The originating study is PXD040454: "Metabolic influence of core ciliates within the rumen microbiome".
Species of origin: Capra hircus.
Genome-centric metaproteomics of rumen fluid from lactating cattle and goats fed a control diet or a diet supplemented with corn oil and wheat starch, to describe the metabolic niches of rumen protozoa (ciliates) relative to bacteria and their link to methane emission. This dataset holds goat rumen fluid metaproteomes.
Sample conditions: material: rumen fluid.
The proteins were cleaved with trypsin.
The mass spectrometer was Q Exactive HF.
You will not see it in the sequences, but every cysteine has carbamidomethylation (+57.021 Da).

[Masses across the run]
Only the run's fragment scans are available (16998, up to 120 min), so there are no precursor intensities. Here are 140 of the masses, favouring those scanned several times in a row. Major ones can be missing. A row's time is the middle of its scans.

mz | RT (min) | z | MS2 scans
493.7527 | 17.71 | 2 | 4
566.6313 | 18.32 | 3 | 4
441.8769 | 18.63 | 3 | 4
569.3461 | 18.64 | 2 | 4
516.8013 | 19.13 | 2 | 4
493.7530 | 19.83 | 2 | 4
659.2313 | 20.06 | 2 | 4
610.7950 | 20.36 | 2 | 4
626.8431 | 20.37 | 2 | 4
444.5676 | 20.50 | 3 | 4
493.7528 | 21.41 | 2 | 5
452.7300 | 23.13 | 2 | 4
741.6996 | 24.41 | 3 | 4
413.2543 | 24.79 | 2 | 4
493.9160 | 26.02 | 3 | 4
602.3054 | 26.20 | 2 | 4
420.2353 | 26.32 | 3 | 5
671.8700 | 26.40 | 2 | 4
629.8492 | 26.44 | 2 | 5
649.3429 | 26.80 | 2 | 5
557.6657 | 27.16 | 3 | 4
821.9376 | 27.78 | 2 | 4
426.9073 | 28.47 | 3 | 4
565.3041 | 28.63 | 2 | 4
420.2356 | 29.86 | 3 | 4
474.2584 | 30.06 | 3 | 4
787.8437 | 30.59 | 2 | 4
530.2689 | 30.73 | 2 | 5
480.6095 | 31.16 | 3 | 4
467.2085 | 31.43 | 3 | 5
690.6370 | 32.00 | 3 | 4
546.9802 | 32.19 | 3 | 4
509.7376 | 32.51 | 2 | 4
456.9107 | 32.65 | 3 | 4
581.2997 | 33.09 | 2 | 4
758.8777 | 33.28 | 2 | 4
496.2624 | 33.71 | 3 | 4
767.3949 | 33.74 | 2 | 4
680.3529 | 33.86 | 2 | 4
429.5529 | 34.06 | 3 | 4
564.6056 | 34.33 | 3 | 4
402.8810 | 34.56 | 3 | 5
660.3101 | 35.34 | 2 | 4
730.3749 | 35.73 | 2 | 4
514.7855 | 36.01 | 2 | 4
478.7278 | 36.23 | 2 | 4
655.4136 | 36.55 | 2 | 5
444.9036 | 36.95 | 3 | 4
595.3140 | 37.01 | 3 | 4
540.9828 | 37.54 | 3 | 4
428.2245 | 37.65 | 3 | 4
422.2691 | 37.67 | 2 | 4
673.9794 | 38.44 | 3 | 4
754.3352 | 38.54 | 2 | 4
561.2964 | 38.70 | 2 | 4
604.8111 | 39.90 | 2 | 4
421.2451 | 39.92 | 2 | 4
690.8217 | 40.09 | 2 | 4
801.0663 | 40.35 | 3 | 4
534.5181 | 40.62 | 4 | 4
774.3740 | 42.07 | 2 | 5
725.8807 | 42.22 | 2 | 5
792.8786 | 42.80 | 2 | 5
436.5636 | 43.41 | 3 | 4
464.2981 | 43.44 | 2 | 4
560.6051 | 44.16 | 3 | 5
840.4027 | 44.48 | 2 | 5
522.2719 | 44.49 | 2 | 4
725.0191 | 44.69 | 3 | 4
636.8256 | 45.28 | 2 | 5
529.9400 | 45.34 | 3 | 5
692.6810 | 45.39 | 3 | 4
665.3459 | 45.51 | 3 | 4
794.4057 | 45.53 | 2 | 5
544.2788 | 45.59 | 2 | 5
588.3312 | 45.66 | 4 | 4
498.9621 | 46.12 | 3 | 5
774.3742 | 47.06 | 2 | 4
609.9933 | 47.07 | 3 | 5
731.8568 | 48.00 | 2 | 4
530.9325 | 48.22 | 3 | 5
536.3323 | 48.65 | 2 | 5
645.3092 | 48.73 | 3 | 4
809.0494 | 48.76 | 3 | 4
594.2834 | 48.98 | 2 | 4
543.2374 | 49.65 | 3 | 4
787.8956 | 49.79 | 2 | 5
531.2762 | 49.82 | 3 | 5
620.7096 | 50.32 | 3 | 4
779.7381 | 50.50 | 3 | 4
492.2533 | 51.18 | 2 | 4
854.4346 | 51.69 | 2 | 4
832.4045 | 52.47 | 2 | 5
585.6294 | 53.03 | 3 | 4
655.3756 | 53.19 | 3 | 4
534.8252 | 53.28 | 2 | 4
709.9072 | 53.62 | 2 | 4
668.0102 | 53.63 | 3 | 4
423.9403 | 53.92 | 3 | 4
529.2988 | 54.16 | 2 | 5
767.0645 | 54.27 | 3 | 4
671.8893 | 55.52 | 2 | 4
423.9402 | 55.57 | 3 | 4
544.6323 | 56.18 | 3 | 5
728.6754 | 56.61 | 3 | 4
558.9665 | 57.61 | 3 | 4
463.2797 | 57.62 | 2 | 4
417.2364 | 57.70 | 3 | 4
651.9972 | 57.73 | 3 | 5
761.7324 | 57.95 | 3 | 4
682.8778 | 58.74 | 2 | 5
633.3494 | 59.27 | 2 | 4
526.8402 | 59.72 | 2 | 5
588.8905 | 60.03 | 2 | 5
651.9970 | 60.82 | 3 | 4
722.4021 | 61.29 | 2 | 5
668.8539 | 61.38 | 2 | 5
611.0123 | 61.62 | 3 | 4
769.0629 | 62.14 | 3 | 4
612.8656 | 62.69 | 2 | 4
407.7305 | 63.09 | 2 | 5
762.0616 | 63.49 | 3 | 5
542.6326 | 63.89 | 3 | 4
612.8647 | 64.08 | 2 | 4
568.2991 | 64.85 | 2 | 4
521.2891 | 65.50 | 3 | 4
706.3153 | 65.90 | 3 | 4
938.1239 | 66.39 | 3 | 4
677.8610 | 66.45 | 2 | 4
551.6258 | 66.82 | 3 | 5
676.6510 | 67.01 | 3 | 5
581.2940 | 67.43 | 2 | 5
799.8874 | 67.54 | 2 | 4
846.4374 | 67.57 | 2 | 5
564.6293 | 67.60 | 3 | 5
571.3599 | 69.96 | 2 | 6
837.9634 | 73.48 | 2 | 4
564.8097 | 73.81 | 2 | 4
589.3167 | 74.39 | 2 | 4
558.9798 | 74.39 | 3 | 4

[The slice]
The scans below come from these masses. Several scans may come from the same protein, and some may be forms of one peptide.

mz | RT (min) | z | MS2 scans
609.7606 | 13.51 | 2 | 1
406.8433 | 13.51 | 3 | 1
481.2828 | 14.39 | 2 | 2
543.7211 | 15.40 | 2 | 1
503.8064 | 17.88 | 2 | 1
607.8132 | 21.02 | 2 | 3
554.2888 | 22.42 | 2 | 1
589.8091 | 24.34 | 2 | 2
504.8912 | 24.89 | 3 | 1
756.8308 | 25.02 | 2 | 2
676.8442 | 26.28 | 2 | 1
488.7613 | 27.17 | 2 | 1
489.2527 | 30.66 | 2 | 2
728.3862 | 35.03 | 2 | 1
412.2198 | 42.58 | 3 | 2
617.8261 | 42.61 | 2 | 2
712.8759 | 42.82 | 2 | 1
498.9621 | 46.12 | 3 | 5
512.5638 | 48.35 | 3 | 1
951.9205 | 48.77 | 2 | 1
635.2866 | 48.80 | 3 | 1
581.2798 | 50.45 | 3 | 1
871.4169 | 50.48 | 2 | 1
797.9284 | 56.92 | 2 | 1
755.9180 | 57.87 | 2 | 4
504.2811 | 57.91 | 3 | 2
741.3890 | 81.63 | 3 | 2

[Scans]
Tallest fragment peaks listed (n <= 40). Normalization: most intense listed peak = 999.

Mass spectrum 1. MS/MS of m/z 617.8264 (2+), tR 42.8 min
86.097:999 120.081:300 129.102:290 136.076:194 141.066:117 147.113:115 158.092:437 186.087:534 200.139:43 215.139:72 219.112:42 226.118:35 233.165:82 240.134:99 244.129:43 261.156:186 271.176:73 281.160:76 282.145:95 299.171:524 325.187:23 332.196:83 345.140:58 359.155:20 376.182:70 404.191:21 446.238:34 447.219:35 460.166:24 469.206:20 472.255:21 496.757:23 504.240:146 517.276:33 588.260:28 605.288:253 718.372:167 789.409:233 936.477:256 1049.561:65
Candidate peptides:
1) NALFAITGADNK	confident, 99%
Source protein: Lipase (LOC108634714, A0A452DKW6)
Peak annotations:
86.10,imm L/I
186.09,b2+
299.17,b3+
158.09,a2+
120.08,imm F
129.10,y1-H2O+
936.48,y9+
605.29,y6+
789.41,y8+
261.16,y2+
718.37,y7+
504.24,y5+
147.11,y1+
282.15,b3-NH3+
332.20,int. ALF
281.16,b3-H2O+
271.18,a3+
215.14,int. IT
376.18,y3+
1049.56,y10+
345.14,int. TGAD
244.13,y2-NH3+
219.11,int. FA
447.22,y4+
446.24,b4+
517.28,b5+
588.26,y6-NH3+
359.16,y3-NH3+

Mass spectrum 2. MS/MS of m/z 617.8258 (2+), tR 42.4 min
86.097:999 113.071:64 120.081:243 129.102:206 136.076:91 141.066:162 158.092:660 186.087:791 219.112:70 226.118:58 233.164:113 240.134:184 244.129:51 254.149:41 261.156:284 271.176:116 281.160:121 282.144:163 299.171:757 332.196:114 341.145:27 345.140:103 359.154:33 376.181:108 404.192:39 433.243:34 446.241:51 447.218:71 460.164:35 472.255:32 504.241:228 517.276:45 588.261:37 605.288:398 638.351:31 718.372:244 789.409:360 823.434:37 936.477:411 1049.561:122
Same precursor as scan 1 and at about the same time. The peaks in common include scan 1's y3+, y4+, y5+, y6+, y7+, y8+, y9+ and y10+.
Candidate peptides:
1) NALFAITGADNK	confident, 99%
Source protein: Lipase (LOC108634714, A0A452DKW6)
Peak annotations:
86.10,imm L/I
186.09,b2+
299.17,b3+
158.09,a2+
936.48,y9+
605.29,y6+
789.41,y8+
261.16,y2+
718.37,y7+
120.08,imm F
504.24,y5+
129.10,y1-H2O+
282.14,b3-NH3+
1049.56,y10+
281.16,b3-H2O+
271.18,a3+
332.20,int. ALF
376.18,y3+
345.14,int. TGAD
447.22,y4+
219.11,int. FA
446.24,b4+
244.13,y2-NH3+
517.28,b5+
588.26,y6-NH3+
433.24,int. FAIT
359.15,y3-NH3+

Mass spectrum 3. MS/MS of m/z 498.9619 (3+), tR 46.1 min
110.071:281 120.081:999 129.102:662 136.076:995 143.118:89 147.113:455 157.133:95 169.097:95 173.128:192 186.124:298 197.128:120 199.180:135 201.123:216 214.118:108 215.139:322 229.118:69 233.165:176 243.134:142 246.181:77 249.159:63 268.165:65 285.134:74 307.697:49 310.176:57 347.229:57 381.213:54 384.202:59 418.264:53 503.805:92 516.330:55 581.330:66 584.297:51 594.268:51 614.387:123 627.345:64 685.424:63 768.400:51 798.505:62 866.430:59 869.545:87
Candidate peptides:
1) IEVFHALAPVATVK	confident, 99%
Source protein: Lipase (LOC108634714, A0A452DKW6)
Peak annotations:
120.08,imm F
129.10,y1-H2O+
147.11,y1+
215.14,a2+
110.07,imm H
201.12,y4-NH3++
243.13,b2+
614.39,y6+
197.13,int. PV
169.10,int. AP
503.81,y10++
869.55,y9+
246.18,y2+
285.13,int. FH
229.12,int. EV
268.17,int. APV
685.42,y7+
798.51,y8+
384.20,int. VFH
347.23,y3+
418.26,y4+
307.70,y6++

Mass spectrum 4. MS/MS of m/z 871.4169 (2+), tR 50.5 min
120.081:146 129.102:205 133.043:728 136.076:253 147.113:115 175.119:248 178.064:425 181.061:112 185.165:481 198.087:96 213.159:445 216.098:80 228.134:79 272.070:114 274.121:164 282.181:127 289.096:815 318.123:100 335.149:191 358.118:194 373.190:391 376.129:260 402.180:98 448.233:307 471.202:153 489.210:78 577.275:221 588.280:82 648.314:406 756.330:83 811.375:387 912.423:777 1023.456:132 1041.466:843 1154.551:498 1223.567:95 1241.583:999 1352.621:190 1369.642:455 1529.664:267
Candidate peptides:
1) VLCQSLETYAELCR	confident, 99%
Source protein: Mucin 5B, oligomeric mucus/gel-forming (A0A8C2PP52)
Peak annotations:
1241.58,y10+
1041.47,y8+
289.10,int. CQ
912.42,y7+
133.04,imm C(cam)
1154.55,y9+
185.17,a2+
1369.64,y11+
213.16,b2+
648.31,y5+
373.19,b3+
811.38,y6+
448.23,y3+
1529.66,y12+
376.13,int. CQS
136.08,imm Y
175.12,y1+
577.28,y4+
358.12,int. CQS-H2O
335.15,y2+
1352.62,y11-NH3+
274.12,int. LC
1023.46,y8-H2O+
318.12,y2-NH3+
402.18,int. LCQ
198.09,int. QS-H2O
1223.57,y10-H2O+
756.33,y12-H2O++
588.28,b5+
216.10,int. QS
489.21,int. LCQS

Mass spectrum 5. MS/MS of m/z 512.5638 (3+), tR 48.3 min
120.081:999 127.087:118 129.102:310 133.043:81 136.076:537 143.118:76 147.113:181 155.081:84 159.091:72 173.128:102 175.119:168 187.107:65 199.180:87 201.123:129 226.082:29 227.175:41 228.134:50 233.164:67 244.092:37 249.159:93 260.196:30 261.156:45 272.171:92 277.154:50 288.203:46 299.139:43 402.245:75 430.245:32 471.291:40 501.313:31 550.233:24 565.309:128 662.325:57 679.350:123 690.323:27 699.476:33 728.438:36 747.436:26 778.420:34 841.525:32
Candidate peptides:
1) GPFTM(+15.99)CFNYNIR	confident, 99%
Source protein: Mucin 5B, oligomeric mucus/gel-forming (A0A8C2PP52)
Peak annotations:
120.08,imm F
136.08,imm Y
175.12,y1+
565.31,y4+
679.35,y5+
127.09,a2+
155.08,b2+
133.04,imm C(cam)
402.25,y3+
662.33,y5-NH3+
228.13,int. NI
288.20,y2+
550.23,b5+

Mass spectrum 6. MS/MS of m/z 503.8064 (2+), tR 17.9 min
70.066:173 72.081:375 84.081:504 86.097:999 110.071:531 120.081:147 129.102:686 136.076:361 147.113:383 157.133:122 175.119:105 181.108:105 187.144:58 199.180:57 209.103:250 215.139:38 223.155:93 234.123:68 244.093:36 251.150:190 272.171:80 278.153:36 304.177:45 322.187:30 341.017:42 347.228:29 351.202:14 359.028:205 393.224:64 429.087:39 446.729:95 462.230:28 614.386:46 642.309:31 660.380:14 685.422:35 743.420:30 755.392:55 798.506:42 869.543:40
Relative to scan 3, the neutral mass is about 488.27 Da lighter. Shared peaks include scan 3's y1+, y3+, y6+, y7+, y8+ and y9+.
Candidate peptides:
1) HALAPVATVK	confident, 99%
Source protein: Lipase (LOC108634714, A0A452DKW6)
Peak annotations:
86.10,imm L/I
129.10,y1-H2O+
110.07,imm H
84.08,imm K-NH3
147.11,y1+
72.08,imm V
209.10,b2+
70.07,imm P
181.11,a2+
393.22,b4+
614.39,y6+
304.18,b3-H2O+
798.51,y8+
869.54,y9+
685.42,y7+
743.42,b8-H2O+
322.19,b3+
347.23,y3+
660.38,b7+

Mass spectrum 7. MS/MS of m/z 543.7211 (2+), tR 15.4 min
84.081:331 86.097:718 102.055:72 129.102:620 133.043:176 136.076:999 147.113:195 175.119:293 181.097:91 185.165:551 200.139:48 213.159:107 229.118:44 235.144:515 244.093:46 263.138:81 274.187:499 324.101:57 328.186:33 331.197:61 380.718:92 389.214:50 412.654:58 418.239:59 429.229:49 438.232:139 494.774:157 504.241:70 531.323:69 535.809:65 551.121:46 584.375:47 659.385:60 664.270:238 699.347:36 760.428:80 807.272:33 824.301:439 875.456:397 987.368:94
Candidate peptides:
1) VYCCDDVR	confident, 99%
Source protein: Mucin 5B, oligomeric mucus/gel-forming (A0A8C2PP52)
Peak annotations:
136.08,imm Y
235.14,a2+
274.19,y2+
824.30,y6+
175.12,y1+
664.27,y5+
133.04,imm C(cam)
987.37,y7+
263.14,b2+
504.24,y4+
412.65,y6++
324.10,int. YC
389.21,y3+
551.12,int. CCDD
807.27,y6-NH3+

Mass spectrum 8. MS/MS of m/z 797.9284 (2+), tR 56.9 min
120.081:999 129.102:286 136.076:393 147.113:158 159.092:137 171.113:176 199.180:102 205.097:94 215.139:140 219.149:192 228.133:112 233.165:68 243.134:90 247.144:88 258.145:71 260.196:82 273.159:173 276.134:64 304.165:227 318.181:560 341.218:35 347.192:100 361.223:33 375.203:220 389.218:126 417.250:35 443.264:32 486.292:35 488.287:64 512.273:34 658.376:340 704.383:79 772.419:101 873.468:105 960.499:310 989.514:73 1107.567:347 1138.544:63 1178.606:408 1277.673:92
Candidate peptides:
1) IGFVAFSTNPTLAEK	confident, 99%
Source protein: Lipase (LOC108634714, A0A452DKW6)
Peak annotations:
120.08,imm F
318.18,b3+
1178.61,y11+
1107.57,y10+
658.38,y6+
960.50,y9+
129.10,y1-H2O+
304.17,int. GFV
375.20,int. GFVA
219.15,int. FV-CO
171.11,b2+
147.11,y1+
215.14,int. TL
873.47,y8+
772.42,y7+
347.19,y3+
205.10,int. GF
1277.67,y12+
247.14,int. FV
704.38,b7-H2O+
258.15,y2-H2O+
488.29,b5+
417.25,b4+
512.27,int. PTLAE

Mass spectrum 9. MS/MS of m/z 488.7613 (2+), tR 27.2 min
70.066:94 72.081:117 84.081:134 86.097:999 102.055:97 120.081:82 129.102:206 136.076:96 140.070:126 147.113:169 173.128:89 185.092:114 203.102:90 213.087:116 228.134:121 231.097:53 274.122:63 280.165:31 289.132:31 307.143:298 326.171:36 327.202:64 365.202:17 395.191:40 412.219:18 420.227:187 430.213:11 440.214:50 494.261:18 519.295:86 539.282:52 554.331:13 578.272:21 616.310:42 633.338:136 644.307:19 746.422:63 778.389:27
Candidate peptides:
1) ETLNVLCK	confident, 99%
Source protein: a variant or close relative of Lipase (LOC108634714, A0A452DKW6)
Peak annotations:
86.10,imm L/I
307.14,y2+
129.10,y1-H2O+
420.23,y3+
147.11,y1+
633.34,y5+
84.08,imm K-NH3
228.13,int. LN
72.08,imm V
213.09,b2-H2O+
102.06,a1+
203.10,a2+
519.30,y4+
327.20,int. LNV
274.12,int. LC
746.42,y6+
231.10,b2+
539.28,b5-H2O+
440.21,b4-H2O+
616.31,y5-NH3+
326.17,b3-H2O+
289.13,y2-H2O+
365.20,y6-NH3++

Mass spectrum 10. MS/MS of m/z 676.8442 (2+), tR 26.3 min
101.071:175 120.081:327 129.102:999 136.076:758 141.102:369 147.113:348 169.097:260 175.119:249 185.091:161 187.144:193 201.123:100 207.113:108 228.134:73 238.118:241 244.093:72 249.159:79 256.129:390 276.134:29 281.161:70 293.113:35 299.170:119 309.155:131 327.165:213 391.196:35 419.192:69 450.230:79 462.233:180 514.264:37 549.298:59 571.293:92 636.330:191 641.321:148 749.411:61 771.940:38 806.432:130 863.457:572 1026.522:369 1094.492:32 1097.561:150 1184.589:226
Candidate peptides:
1) APSAYGGLSVSSTR	confident, 99%
Source protein: Keratin, type I cytoskeletal 14 (KRT14, A0A452EN33) (or a close relative)
Peak annotations:
136.08,imm Y
863.46,y9+
256.13,b3+
141.10,a2+
1026.52,y10+
169.10,b2+
175.12,y1+
238.12,b3-H2O+
1184.59,y12+
327.17,b4+
636.33,y6+
185.09,int. PS
1097.56,y11+
641.32,y13++
309.16,b4-H2O+
806.43,y8+
299.17,a4+
201.12,int. LS
450.23,y4+
228.13,a3+
419.19,int. PSAY
749.41,y7+
549.30,y5+
391.20,int. YGGL

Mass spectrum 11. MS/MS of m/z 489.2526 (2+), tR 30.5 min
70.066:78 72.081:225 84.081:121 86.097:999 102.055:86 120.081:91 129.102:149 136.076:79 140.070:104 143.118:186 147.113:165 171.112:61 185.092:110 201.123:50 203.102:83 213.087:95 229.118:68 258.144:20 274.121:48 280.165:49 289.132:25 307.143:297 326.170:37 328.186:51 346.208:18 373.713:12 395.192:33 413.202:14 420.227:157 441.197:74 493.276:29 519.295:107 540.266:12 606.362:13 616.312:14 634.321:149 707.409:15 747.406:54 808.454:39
Candidate peptides:
1) ETLDVLCK	confident, 99%
Source protein: Lipase (LOC108634714, A0A452DKW6)
Peak annotations:
86.10,imm L/I
307.14,y2+
72.08,imm V
147.11,y1+
420.23,y3+
129.10,y1-H2O+
634.32,y5+
84.08,imm K-NH3
519.30,y4+
213.09,b2-H2O+
102.06,a1+
203.10,a2+
441.20,b4-H2O+
229.12,int. LD
747.41,y6+
328.19,int. LDV
201.12,int. LD-CO
274.12,int. LC
326.17,b3-H2O+
289.13,y2-H2O+
616.31,y5-H2O+
540.27,b5-H2O+

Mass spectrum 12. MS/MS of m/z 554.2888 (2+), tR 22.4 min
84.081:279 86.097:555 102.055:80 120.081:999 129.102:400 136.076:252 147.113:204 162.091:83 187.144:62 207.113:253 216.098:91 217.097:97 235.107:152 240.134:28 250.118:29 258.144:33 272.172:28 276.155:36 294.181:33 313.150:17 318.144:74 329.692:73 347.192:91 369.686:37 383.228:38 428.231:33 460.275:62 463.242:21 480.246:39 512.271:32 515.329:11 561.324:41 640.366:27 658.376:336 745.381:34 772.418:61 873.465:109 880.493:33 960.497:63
Relative to scan 8, the neutral mass is about 487.28 Da lighter. The peaks in common include that scan's y1+, y3+, y6+, y7+, y8+ and y9+.
Candidate peptides:
1) FSTNPTLAEK	confident, 99%
Source protein: Lipase (LOC108634714, A0A452DKW6)
Peak annotations:
120.08,imm F
86.10,imm L/I
129.10,y1-H2O+
658.38,y6+
84.08,imm K-NH3
207.11,a2+
147.11,y1+
235.11,b2+
873.47,y8+
217.10,b2-H2O+
216.10,int. TN
347.19,y3+
102.06,imm E
318.14,b3-H2O+
329.69,y6++
960.50,y9+
460.28,y4+
772.42,y7+
561.32,y5+
383.23,int. PTLA
276.16,y2+
258.14,y2-H2O+
428.23,y8-H2O++
512.27,int. PTLAE
640.37,y6-H2O+
313.15,int. TNP

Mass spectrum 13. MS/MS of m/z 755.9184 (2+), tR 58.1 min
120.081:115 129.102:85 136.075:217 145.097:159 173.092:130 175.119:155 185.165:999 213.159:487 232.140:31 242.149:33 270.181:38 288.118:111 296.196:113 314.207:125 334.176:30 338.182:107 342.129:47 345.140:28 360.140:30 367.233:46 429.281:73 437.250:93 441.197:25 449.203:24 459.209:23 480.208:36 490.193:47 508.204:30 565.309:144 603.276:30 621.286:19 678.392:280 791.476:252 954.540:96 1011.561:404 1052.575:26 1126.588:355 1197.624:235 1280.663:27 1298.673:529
Candidate peptides:
1) VITADGYILQVYR	confident, 99%
Source protein: Lipase (LOC108634714, A0A452DKW6)
Peak annotations:
185.17,a2+
1298.67,y11+
213.16,b2+
1011.56,y8+
1126.59,y9+
678.39,y5+
791.48,y6+
1197.62,y10+
136.08,imm Y
145.10,int. TA-CO
175.12,y1+
565.31,y4+
173.09,int. TA
314.21,b3+
296.20,b3-H2O+
288.12,int. TAD
338.18,y2+
954.54,y7+
437.25,y3+
367.23,b4-H2O+
242.15,int. LQ
334.18,int. GYI
345.14,int. TADG
1280.66,y11-H2O+
449.20,int. DGYI

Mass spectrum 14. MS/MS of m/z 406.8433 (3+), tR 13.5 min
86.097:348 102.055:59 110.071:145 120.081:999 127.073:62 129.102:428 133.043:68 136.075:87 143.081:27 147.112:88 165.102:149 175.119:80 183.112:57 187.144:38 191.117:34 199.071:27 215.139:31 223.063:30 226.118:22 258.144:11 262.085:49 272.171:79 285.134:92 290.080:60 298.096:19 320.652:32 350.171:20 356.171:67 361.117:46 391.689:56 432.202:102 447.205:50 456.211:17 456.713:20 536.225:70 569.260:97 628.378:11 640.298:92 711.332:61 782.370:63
Candidate peptides:
1) FCEAAAHCPR	confident, 99%
Source protein: Mucin 5B, oligomeric mucus/gel-forming (A0A8C2PP52)
Peak annotations:
120.08,imm F
110.07,imm H
432.20,y3+
569.26,y4+
285.13,y4++
640.30,y5+
175.12,y1+
272.17,y2+
536.23,y9++
133.04,imm C(cam)
356.17,y6++
782.37,y7+
711.33,y6+
290.08,int. CE
102.06,imm E
391.69,y7++
447.21,y8-H2O++
262.09,int. CE-CO
361.12,int. CEA
320.65,y5++
143.08,int. AA
298.10,int. HC
456.21,y8++

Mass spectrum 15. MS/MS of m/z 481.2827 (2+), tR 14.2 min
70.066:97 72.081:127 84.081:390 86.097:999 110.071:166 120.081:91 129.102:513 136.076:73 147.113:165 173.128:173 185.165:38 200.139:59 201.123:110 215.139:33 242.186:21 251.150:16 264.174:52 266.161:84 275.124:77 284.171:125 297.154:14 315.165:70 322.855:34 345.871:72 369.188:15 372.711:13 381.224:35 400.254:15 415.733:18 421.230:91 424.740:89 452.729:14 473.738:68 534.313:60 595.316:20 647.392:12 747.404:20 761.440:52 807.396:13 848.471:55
Candidate peptides:
1) LSNLIHHK	confident, 99%
Source protein: Lipase (LOC108634714, A0A452DKW6)
Peak annotations:
86.10,imm L/I
129.10,y1-H2O+
84.08,imm K-NH3
173.13,a2+
110.07,imm H
147.11,y1+
284.17,y2+
201.12,b2+
421.23,y3+
424.74,y7++
266.16,y2-H2O+
275.12,int. HH
315.17,b3+
534.31,y4+
848.47,y7+
761.44,y6+
381.22,y6++
415.73,y7-H2O++
251.15,int. IH
297.15,b3-H2O+
372.71,y6-NH3++
647.39,y5+

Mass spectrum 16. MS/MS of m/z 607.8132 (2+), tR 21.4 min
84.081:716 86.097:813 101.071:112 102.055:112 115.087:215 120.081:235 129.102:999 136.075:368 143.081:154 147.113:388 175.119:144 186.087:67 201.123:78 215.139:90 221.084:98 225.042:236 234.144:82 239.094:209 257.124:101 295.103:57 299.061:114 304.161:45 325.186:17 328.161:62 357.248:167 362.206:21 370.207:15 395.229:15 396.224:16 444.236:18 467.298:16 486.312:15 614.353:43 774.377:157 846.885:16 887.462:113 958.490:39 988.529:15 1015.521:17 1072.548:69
Candidate peptides:
1) AAGGAICEQPLK	confident, 99%
Source protein: Mucin 5B, oligomeric mucus/gel-forming (A0A8C2PP52)
Peak annotations:
129.10,y1-H2O+
86.10,imm L/I
84.08,imm K-NH3
147.11,y1+
115.09,a2+
357.25,y3+
774.38,y6+
143.08,b2+
887.46,y7+
102.06,imm E
101.07,imm Q
257.12,b4+
1072.55,y10+
186.09,int. AGG
328.16,b5+
614.35,y5+
444.24,y7++
1015.52,y9+
467.30,y4-H2O+

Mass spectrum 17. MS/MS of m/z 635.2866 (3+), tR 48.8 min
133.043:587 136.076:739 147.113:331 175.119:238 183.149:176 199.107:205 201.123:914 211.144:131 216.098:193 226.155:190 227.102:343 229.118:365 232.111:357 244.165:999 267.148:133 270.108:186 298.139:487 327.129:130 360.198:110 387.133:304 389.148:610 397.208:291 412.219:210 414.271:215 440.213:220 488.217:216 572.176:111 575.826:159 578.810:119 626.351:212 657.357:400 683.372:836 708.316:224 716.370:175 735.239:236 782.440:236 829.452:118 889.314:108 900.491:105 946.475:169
Candidate peptides:
1) DICVPECSCVGPDGLPK isolated at M+1	confident, 99%
Source protein: Mucin 5B, oligomeric mucus/gel-forming (A0A8C2PP52)
Peak annotations:
244.17,y2+
201.12,a2+
683.37,y7+
389.15,b3+
133.04,imm C(cam)
229.12,b2+
227.10,int. PE
147.11,y1+
387.13,int. PEC
782.44,y8+
708.32,y13++
488.22,b4+
414.27,y4+
626.35,y6+
199.11,int. PE-CO
226.16,y2-H2O+
270.11,int. GPD
183.15,int. LP-CO
211.14,int. LP
327.13,int. GPDG

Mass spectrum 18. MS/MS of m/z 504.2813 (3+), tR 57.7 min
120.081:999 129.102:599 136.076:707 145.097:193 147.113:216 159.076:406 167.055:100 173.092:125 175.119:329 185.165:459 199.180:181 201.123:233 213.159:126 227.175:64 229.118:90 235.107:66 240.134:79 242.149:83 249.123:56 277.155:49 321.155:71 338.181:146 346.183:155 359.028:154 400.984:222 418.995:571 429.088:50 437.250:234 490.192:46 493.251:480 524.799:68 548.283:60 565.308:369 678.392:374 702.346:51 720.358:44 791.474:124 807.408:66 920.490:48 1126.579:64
Same neutral mass as scan 13, at another charge and at about the same time. The peaks in common include scan 13's b2+, y1+, y2+, y3+, y4+, y5+, y6+ and y9+.
Candidate peptides:
1) VITADGYILQVYR	confident, 99%
Source protein: Lipase (LOC108634714, A0A452DKW6)
Peak annotations:
136.08,imm Y
185.17,a2+
678.39,y5+
565.31,y4+
175.12,y1+
437.25,y3+
338.18,y2+
213.16,b2+
791.47,y6+
321.16,y2-NH3+
1126.58,y9+
548.28,y4-NH3+
702.35,b7-H2O+
720.36,b7+

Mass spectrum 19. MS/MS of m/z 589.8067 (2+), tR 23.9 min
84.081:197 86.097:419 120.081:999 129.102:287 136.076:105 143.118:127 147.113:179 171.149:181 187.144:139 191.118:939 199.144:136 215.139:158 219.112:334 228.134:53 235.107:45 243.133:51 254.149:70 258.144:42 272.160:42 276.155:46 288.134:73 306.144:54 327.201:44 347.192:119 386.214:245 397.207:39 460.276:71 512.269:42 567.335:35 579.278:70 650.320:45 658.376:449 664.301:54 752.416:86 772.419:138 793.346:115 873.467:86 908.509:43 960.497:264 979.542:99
Against scan 12, the neutral mass is about 71.04 Da heavier. Recurring here: scan 12's y1+, y2+, y3+, y4+, y6+, y7+, y8+ and y9+. Shifted by that mass: that scan's b2+ to 306.14 (b3+ here).
Candidate peptides:
1) AFSTNPTLAEK	confident, 99%
Source protein: Lipase (LOC108634714, A0A452DKW6)
Peak annotations:
120.08,imm F
191.12,a2+
658.38,y6+
86.10,imm L/I
219.11,b2+
129.10,y1-H2O+
960.50,y9+
84.08,imm K-NH3
147.11,y1+
215.14,int. TL
187.14,int. TL-CO
772.42,y7+
347.19,y3+
873.47,y8+
288.13,b3-H2O+
460.28,y4+
306.14,b3+
276.16,y2+
235.11,int. FS
258.14,y2-H2O+
512.27,int. PTLAE
272.16,y5-H2O++

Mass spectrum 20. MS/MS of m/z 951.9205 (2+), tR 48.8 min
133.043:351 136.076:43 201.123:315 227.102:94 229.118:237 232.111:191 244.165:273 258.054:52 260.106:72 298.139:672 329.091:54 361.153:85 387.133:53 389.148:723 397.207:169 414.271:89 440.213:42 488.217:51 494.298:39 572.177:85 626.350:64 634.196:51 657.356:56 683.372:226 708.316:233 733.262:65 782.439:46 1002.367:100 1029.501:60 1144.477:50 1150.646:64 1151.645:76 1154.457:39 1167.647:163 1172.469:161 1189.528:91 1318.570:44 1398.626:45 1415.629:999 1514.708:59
Candidate peptides:
1) DICVPECSCVGPDGLPK	confident, 99%
Source protein: Mucin 5B, oligomeric mucus/gel-forming (A0A8C2PP52)
Peak annotations:
1415.63,y13+
389.15,b3+
133.04,imm C(cam)
201.12,a2+
244.17,y2+
229.12,b2+
708.32,y13++
683.37,y7+
232.11,int. CV-CO
227.10,int. PE
1189.53,y11+
414.27,y4+
361.15,a3+
260.11,int. CV
733.26,int. PECSCV
626.35,y6+
1029.50,y10+
1514.71,y14+
387.13,int. PEC
488.22,b4+
634.20,int. PECSC
782.44,y8+
1318.57,y12+

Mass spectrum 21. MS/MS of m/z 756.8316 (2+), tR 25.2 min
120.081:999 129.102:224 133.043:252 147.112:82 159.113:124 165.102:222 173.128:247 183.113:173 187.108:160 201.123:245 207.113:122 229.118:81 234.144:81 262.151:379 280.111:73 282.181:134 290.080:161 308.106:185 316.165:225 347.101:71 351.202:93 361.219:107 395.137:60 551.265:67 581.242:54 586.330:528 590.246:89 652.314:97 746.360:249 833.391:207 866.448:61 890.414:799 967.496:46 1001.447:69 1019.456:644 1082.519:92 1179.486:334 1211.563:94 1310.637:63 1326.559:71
Candidate peptides:
1) VSFCEGSCPQVSR	confident, 99%
Source protein: Mucin 5B, oligomeric mucus/gel-forming (A0A8C2PP52)
Peak annotations:
120.08,imm F
890.41,y8+
1019.46,y9+
586.33,y5+
262.15,y2+
1179.49,y10+
133.04,imm C(cam)
746.36,y6+
316.17,b3-H2O+
833.39,y7+
308.11,int. FC
290.08,int. CE
187.11,b2+
159.11,a2+
361.22,y3+
590.25,y10++
280.11,int. FC-CO
347.10,int. CEG
1326.56,y11+
1001.45,y9-H2O+
395.14,int. SFC
581.24,y10-H2O++

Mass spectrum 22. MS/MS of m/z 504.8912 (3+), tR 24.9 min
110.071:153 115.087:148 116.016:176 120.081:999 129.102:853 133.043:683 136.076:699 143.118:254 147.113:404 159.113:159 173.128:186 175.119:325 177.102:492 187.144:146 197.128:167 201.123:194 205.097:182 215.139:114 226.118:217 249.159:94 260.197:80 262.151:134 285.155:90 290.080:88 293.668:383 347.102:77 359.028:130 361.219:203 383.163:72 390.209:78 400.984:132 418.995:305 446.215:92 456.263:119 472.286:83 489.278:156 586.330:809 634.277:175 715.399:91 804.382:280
The same neutral mass as scan 21, in a different charge state and at about the same time. Recurring here: scan 21's y2+, y3+ and y5+.
Candidate peptides:
1) VSFCEGSCPQVSR	probable, 90%
Source protein: Mucin 5B, oligomeric mucus/gel-forming (A0A8C2PP52)
Peak annotations:
120.08,imm F
586.33,y5+
133.04,imm C(cam)
293.67,y5++
175.12,y1+
361.22,y3+
159.11,a2+
489.28,y4+
262.15,y2+
285.16,y5-NH3++
347.10,int. CEG

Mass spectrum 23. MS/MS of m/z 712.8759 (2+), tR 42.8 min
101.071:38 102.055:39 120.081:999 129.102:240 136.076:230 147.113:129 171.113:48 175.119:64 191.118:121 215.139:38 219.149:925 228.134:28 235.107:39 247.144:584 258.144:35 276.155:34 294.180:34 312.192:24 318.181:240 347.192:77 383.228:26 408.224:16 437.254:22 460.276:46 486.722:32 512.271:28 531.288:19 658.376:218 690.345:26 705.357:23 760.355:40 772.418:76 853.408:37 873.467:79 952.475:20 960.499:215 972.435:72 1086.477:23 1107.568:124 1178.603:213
Relative to scan 8, this peptide measures about 170.11 Da lighter. Recurring here: scan 8's y1+, y3+, y6+, y7+, y8+, y9+, y10+ and y11+. Shifted by that mass: scan 8's b4+ to 247.14 (b2+ here), b5+ to 318.18 (b3+ here).
Candidate peptides:
1) FVAFSTNPTLAEK	confident, 99%
Source protein: Lipase (LOC108634714, A0A452DKW6)
Peak annotations:
120.08,imm F
219.15,a2+
247.14,b2+
318.18,b3+
129.10,y1-H2O+
658.38,y6+
960.50,y9+
1178.60,y11+
147.11,y1+
1107.57,y10+
873.47,y8+
347.19,y3+
772.42,y7+
171.11,int. VA
460.28,y4+
102.06,imm E
235.11,int. FS
215.14,int. TL
258.14,y2-H2O+
294.18,int. PTL-H2O
276.16,y2+
512.27,int. PTLAE
383.23,int. PTLA
312.19,int. PTL

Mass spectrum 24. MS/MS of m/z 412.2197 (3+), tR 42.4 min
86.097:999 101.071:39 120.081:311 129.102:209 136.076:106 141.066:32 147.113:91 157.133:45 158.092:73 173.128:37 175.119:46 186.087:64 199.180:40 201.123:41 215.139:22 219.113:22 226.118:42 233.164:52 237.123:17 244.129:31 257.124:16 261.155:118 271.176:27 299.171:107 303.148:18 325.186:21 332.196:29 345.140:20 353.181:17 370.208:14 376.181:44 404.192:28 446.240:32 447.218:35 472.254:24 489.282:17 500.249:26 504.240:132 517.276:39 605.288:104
Same neutral mass as scan 2, in a different charge state and at about the same time. The peaks in common include scan 2's b3+, b4+, b5+, y2+, y3+, y4+, y5+ and y6+.
Candidate peptides:
1) NALFAITGADNK	confident, 99%
Source protein: Lipase (LOC108634714, A0A452DKW6)
Peak annotations:
86.10,imm L/I
120.08,imm F
129.10,y1-H2O+
504.24,y5+
261.16,y2+
299.17,b3+
605.29,y6+
147.11,y1+
158.09,a2+
186.09,b2+
376.18,y3+
517.28,b5+
447.22,y4+
446.24,b4+
244.13,y2-NH3+
332.20,int. ALF
271.18,a3+
500.25,b5-NH3+
215.14,int. IT
219.11,int. FA
345.14,int. TGAD
303.15,y6++
489.28,a5+

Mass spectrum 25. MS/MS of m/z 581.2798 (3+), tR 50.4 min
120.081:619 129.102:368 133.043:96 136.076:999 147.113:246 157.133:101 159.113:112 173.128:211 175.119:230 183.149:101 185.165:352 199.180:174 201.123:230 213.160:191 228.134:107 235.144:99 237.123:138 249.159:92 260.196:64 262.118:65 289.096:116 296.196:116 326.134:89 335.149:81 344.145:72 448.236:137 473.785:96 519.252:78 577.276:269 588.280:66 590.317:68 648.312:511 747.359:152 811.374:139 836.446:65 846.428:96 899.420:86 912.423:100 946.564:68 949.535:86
The same neutral mass as scan 4, in a different charge state and at about the same time. Recurring here: scan 4's b5+, y1+, y2+, y3+, y4+, y5+, y6+ and y7+.
Candidate peptides:
1) VLCQSLETYAELCR	confident, 99%
Source protein: Mucin 5B, oligomeric mucus/gel-forming (A0A8C2PP52)
Peak annotations:
136.08,imm Y
648.31,y5+
185.17,a2+
577.28,y4+
175.12,y1+
201.12,int. SL
173.13,int. SL-CO
213.16,b2+
811.37,y6+
448.24,y3+
289.10,int. CQ
912.42,y7+
133.04,imm C(cam)
335.15,y2+
588.28,b5+

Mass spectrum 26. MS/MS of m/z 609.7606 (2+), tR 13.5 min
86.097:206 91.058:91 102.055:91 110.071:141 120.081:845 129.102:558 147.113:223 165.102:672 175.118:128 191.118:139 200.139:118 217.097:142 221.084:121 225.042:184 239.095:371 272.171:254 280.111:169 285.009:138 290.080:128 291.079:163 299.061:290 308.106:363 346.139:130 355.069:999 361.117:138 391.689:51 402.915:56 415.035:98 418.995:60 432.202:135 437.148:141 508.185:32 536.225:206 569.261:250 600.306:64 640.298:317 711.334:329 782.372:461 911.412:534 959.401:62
Same neutral mass as scan 14, in a different charge state and at about the same time. Recurring here: scan 14's y2+, y3+, y4+, y5+, y6+, y7+, y7++ and y9++.
Candidate peptides:
1) FCEAAAHCPR	confident, 99%
Source protein: Mucin 5B, oligomeric mucus/gel-forming (A0A8C2PP52)
Peak annotations:
120.08,imm F
911.41,y8+
782.37,y7+
308.11,b2+
711.33,y6+
640.30,y5+
272.17,y2+
569.26,y4+
536.23,y9++
280.11,a2+
110.07,imm H
437.15,b3+
361.12,int. CEA
432.20,y3+
290.08,int. CE
175.12,y1+
102.06,imm E
391.69,y7++
508.19,b4+

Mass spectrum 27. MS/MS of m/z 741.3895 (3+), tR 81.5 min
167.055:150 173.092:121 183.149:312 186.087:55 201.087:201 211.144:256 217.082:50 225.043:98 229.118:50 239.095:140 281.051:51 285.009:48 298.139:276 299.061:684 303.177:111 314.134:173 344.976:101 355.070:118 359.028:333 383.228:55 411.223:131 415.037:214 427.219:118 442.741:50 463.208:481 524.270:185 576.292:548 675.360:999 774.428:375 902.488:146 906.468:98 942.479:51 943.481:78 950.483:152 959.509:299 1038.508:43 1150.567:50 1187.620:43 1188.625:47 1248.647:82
Candidate peptides:
1) AEPLPDTPLTDLGQVVLCQR	confident, 99%
Source protein: Mucin 5B, oligomeric mucus/gel-forming (A0A8C2PP52)
Peak annotations:
675.36,y5+
576.29,y4+
463.21,y3+
774.43,y6+
183.15,int. PL-CO
959.51,y8+
298.14,b3+
211.14,int. PL
201.09,b2+
524.27,int. PLPDT
314.13,int. PDT
902.49,y7+
411.22,b4+
173.09,a2+
427.22,int. LPDT
303.18,y2+
906.47,y16++
186.09,int. GQ
383.23,a4+
942.48,y8-NH3+
1150.57,b11+
217.08,int. DT
229.12,int. DL
1188.63,y10+ iso1
1187.62,y10+

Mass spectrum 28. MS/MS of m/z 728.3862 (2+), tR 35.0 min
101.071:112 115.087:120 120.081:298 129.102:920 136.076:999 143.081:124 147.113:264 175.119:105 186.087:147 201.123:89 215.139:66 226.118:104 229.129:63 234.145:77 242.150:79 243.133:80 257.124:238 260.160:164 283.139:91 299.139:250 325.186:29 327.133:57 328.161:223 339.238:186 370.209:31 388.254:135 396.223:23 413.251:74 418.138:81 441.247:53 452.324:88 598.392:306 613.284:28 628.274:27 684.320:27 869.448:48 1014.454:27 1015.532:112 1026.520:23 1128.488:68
Against scan 16, the neutral mass is about 241.15 Da heavier. Recurring here: that scan's b2+, b4+ and b5+. Moved by the same mass: scan 16's y1+ to 388.25 (y3+ here), y3+ to 598.39 (y5+ here), y6+ to 1015.53 (y8+ here).
Candidate peptides:
1) AAGGAICEQPLKLQ	confident, 99%
Source protein: Mucin 5B, oligomeric mucus/gel-forming (A0A8C2PP52)
Peak annotations:
598.39,y5+
257.12,b4+
328.16,b5+
339.24,int. PLK
260.16,y2+
186.09,int. AGG
388.25,y3+
143.08,b2+
115.09,a2+
101.07,imm Q
1015.53,y8+
452.32,int. PLKL
418.14,int. CEQ
243.13,y2-NH3+
242.15,y2-H2O+
413.25,a6+
229.13,a4+
441.25,b6+

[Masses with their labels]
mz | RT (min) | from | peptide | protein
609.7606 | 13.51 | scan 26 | FCEAAAHCPR | Mucin 5B, oligomeric mucus/gel-forming (A0A8C2PP52)
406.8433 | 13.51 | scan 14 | FCEAAAHCPR | Mucin 5B, oligomeric mucus/gel-forming (A0A8C2PP52)
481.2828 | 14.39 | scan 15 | LSNLIHHK | Lipase (A0A452DKW6)
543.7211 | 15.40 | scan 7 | VYCCDDVR | Mucin 5B, oligomeric mucus/gel-forming (A0A8C2PP52)
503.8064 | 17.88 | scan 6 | HALAPVATVK | Lipase (A0A452DKW6)
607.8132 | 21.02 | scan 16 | AAGGAICEQPLK | Mucin 5B, oligomeric mucus/gel-forming (A0A8C2PP52)
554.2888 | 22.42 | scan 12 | FSTNPTLAEK | Lipase (A0A452DKW6)
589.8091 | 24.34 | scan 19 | AFSTNPTLAEK | Lipase (A0A452DKW6)
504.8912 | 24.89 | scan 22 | VSFCEGSCPQVSR | Mucin 5B, oligomeric mucus/gel-forming (A0A8C2PP52)
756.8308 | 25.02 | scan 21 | VSFCEGSCPQVSR | Mucin 5B, oligomeric mucus/gel-forming (A0A8C2PP52)
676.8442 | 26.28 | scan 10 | APSAYGGLSVSSTR | KRT14 (or a close relative)
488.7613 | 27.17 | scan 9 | ETLNVLCK | a variant or close relative of Lipase (A0A452DKW6)
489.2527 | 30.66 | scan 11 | ETLDVLCK | Lipase (A0A452DKW6)
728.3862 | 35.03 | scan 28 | AAGGAICEQPLKLQ | Mucin 5B, oligomeric mucus/gel-forming (A0A8C2PP52)
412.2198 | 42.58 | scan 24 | NALFAITGADNK | Lipase (A0A452DKW6)
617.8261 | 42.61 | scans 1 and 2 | NALFAITGADNK | Lipase (A0A452DKW6)
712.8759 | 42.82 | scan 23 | FVAFSTNPTLAEK | Lipase (A0A452DKW6)
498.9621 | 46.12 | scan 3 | IEVFHALAPVATVK | Lipase (A0A452DKW6)
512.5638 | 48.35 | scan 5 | GPFTM(+15.99)CFNYNIR | Mucin 5B, oligomeric mucus/gel-forming (A0A8C2PP52)
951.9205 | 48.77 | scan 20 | DICVPECSCVGPDGLPK | Mucin 5B, oligomeric mucus/gel-forming (A0A8C2PP52)
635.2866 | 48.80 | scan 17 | DICVPECSCVGPDGLPK isolated at M+1 | Mucin 5B, oligomeric mucus/gel-forming (A0A8C2PP52)
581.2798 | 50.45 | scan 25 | VLCQSLETYAELCR | Mucin 5B, oligomeric mucus/gel-forming (A0A8C2PP52)
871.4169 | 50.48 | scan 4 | VLCQSLETYAELCR | Mucin 5B, oligomeric mucus/gel-forming (A0A8C2PP52)
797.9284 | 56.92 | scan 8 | IGFVAFSTNPTLAEK | Lipase (A0A452DKW6)
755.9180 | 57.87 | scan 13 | VITADGYILQVYR | Lipase (A0A452DKW6)
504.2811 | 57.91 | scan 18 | VITADGYILQVYR | Lipase (A0A452DKW6)
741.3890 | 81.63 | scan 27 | AEPLPDTPLTDLGQVVLCQR | Mucin 5B, oligomeric mucus/gel-forming (A0A8C2PP52)

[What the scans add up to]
- Scans 1, 2, 3, 6, 8, 9, 11, 12, 13, 15, 18, 19, 23 and 24: 11 peptides of Lipase (LOC108634714, A0A452DKW6) or of its close relatives.
- Scans 4, 5, 7, 14, 16, 17, 20, 21, 22, 25, 26, 27 and 28: 9 peptides of Mucin 5B, oligomeric mucus/gel-forming (A0A8C2PP52). These scans cover residues 1786-1805, 2021-2034, 2037-2056, 2468-2477, 2649-2662, 2726-2742 and 3000-3012 of its 3085 residues.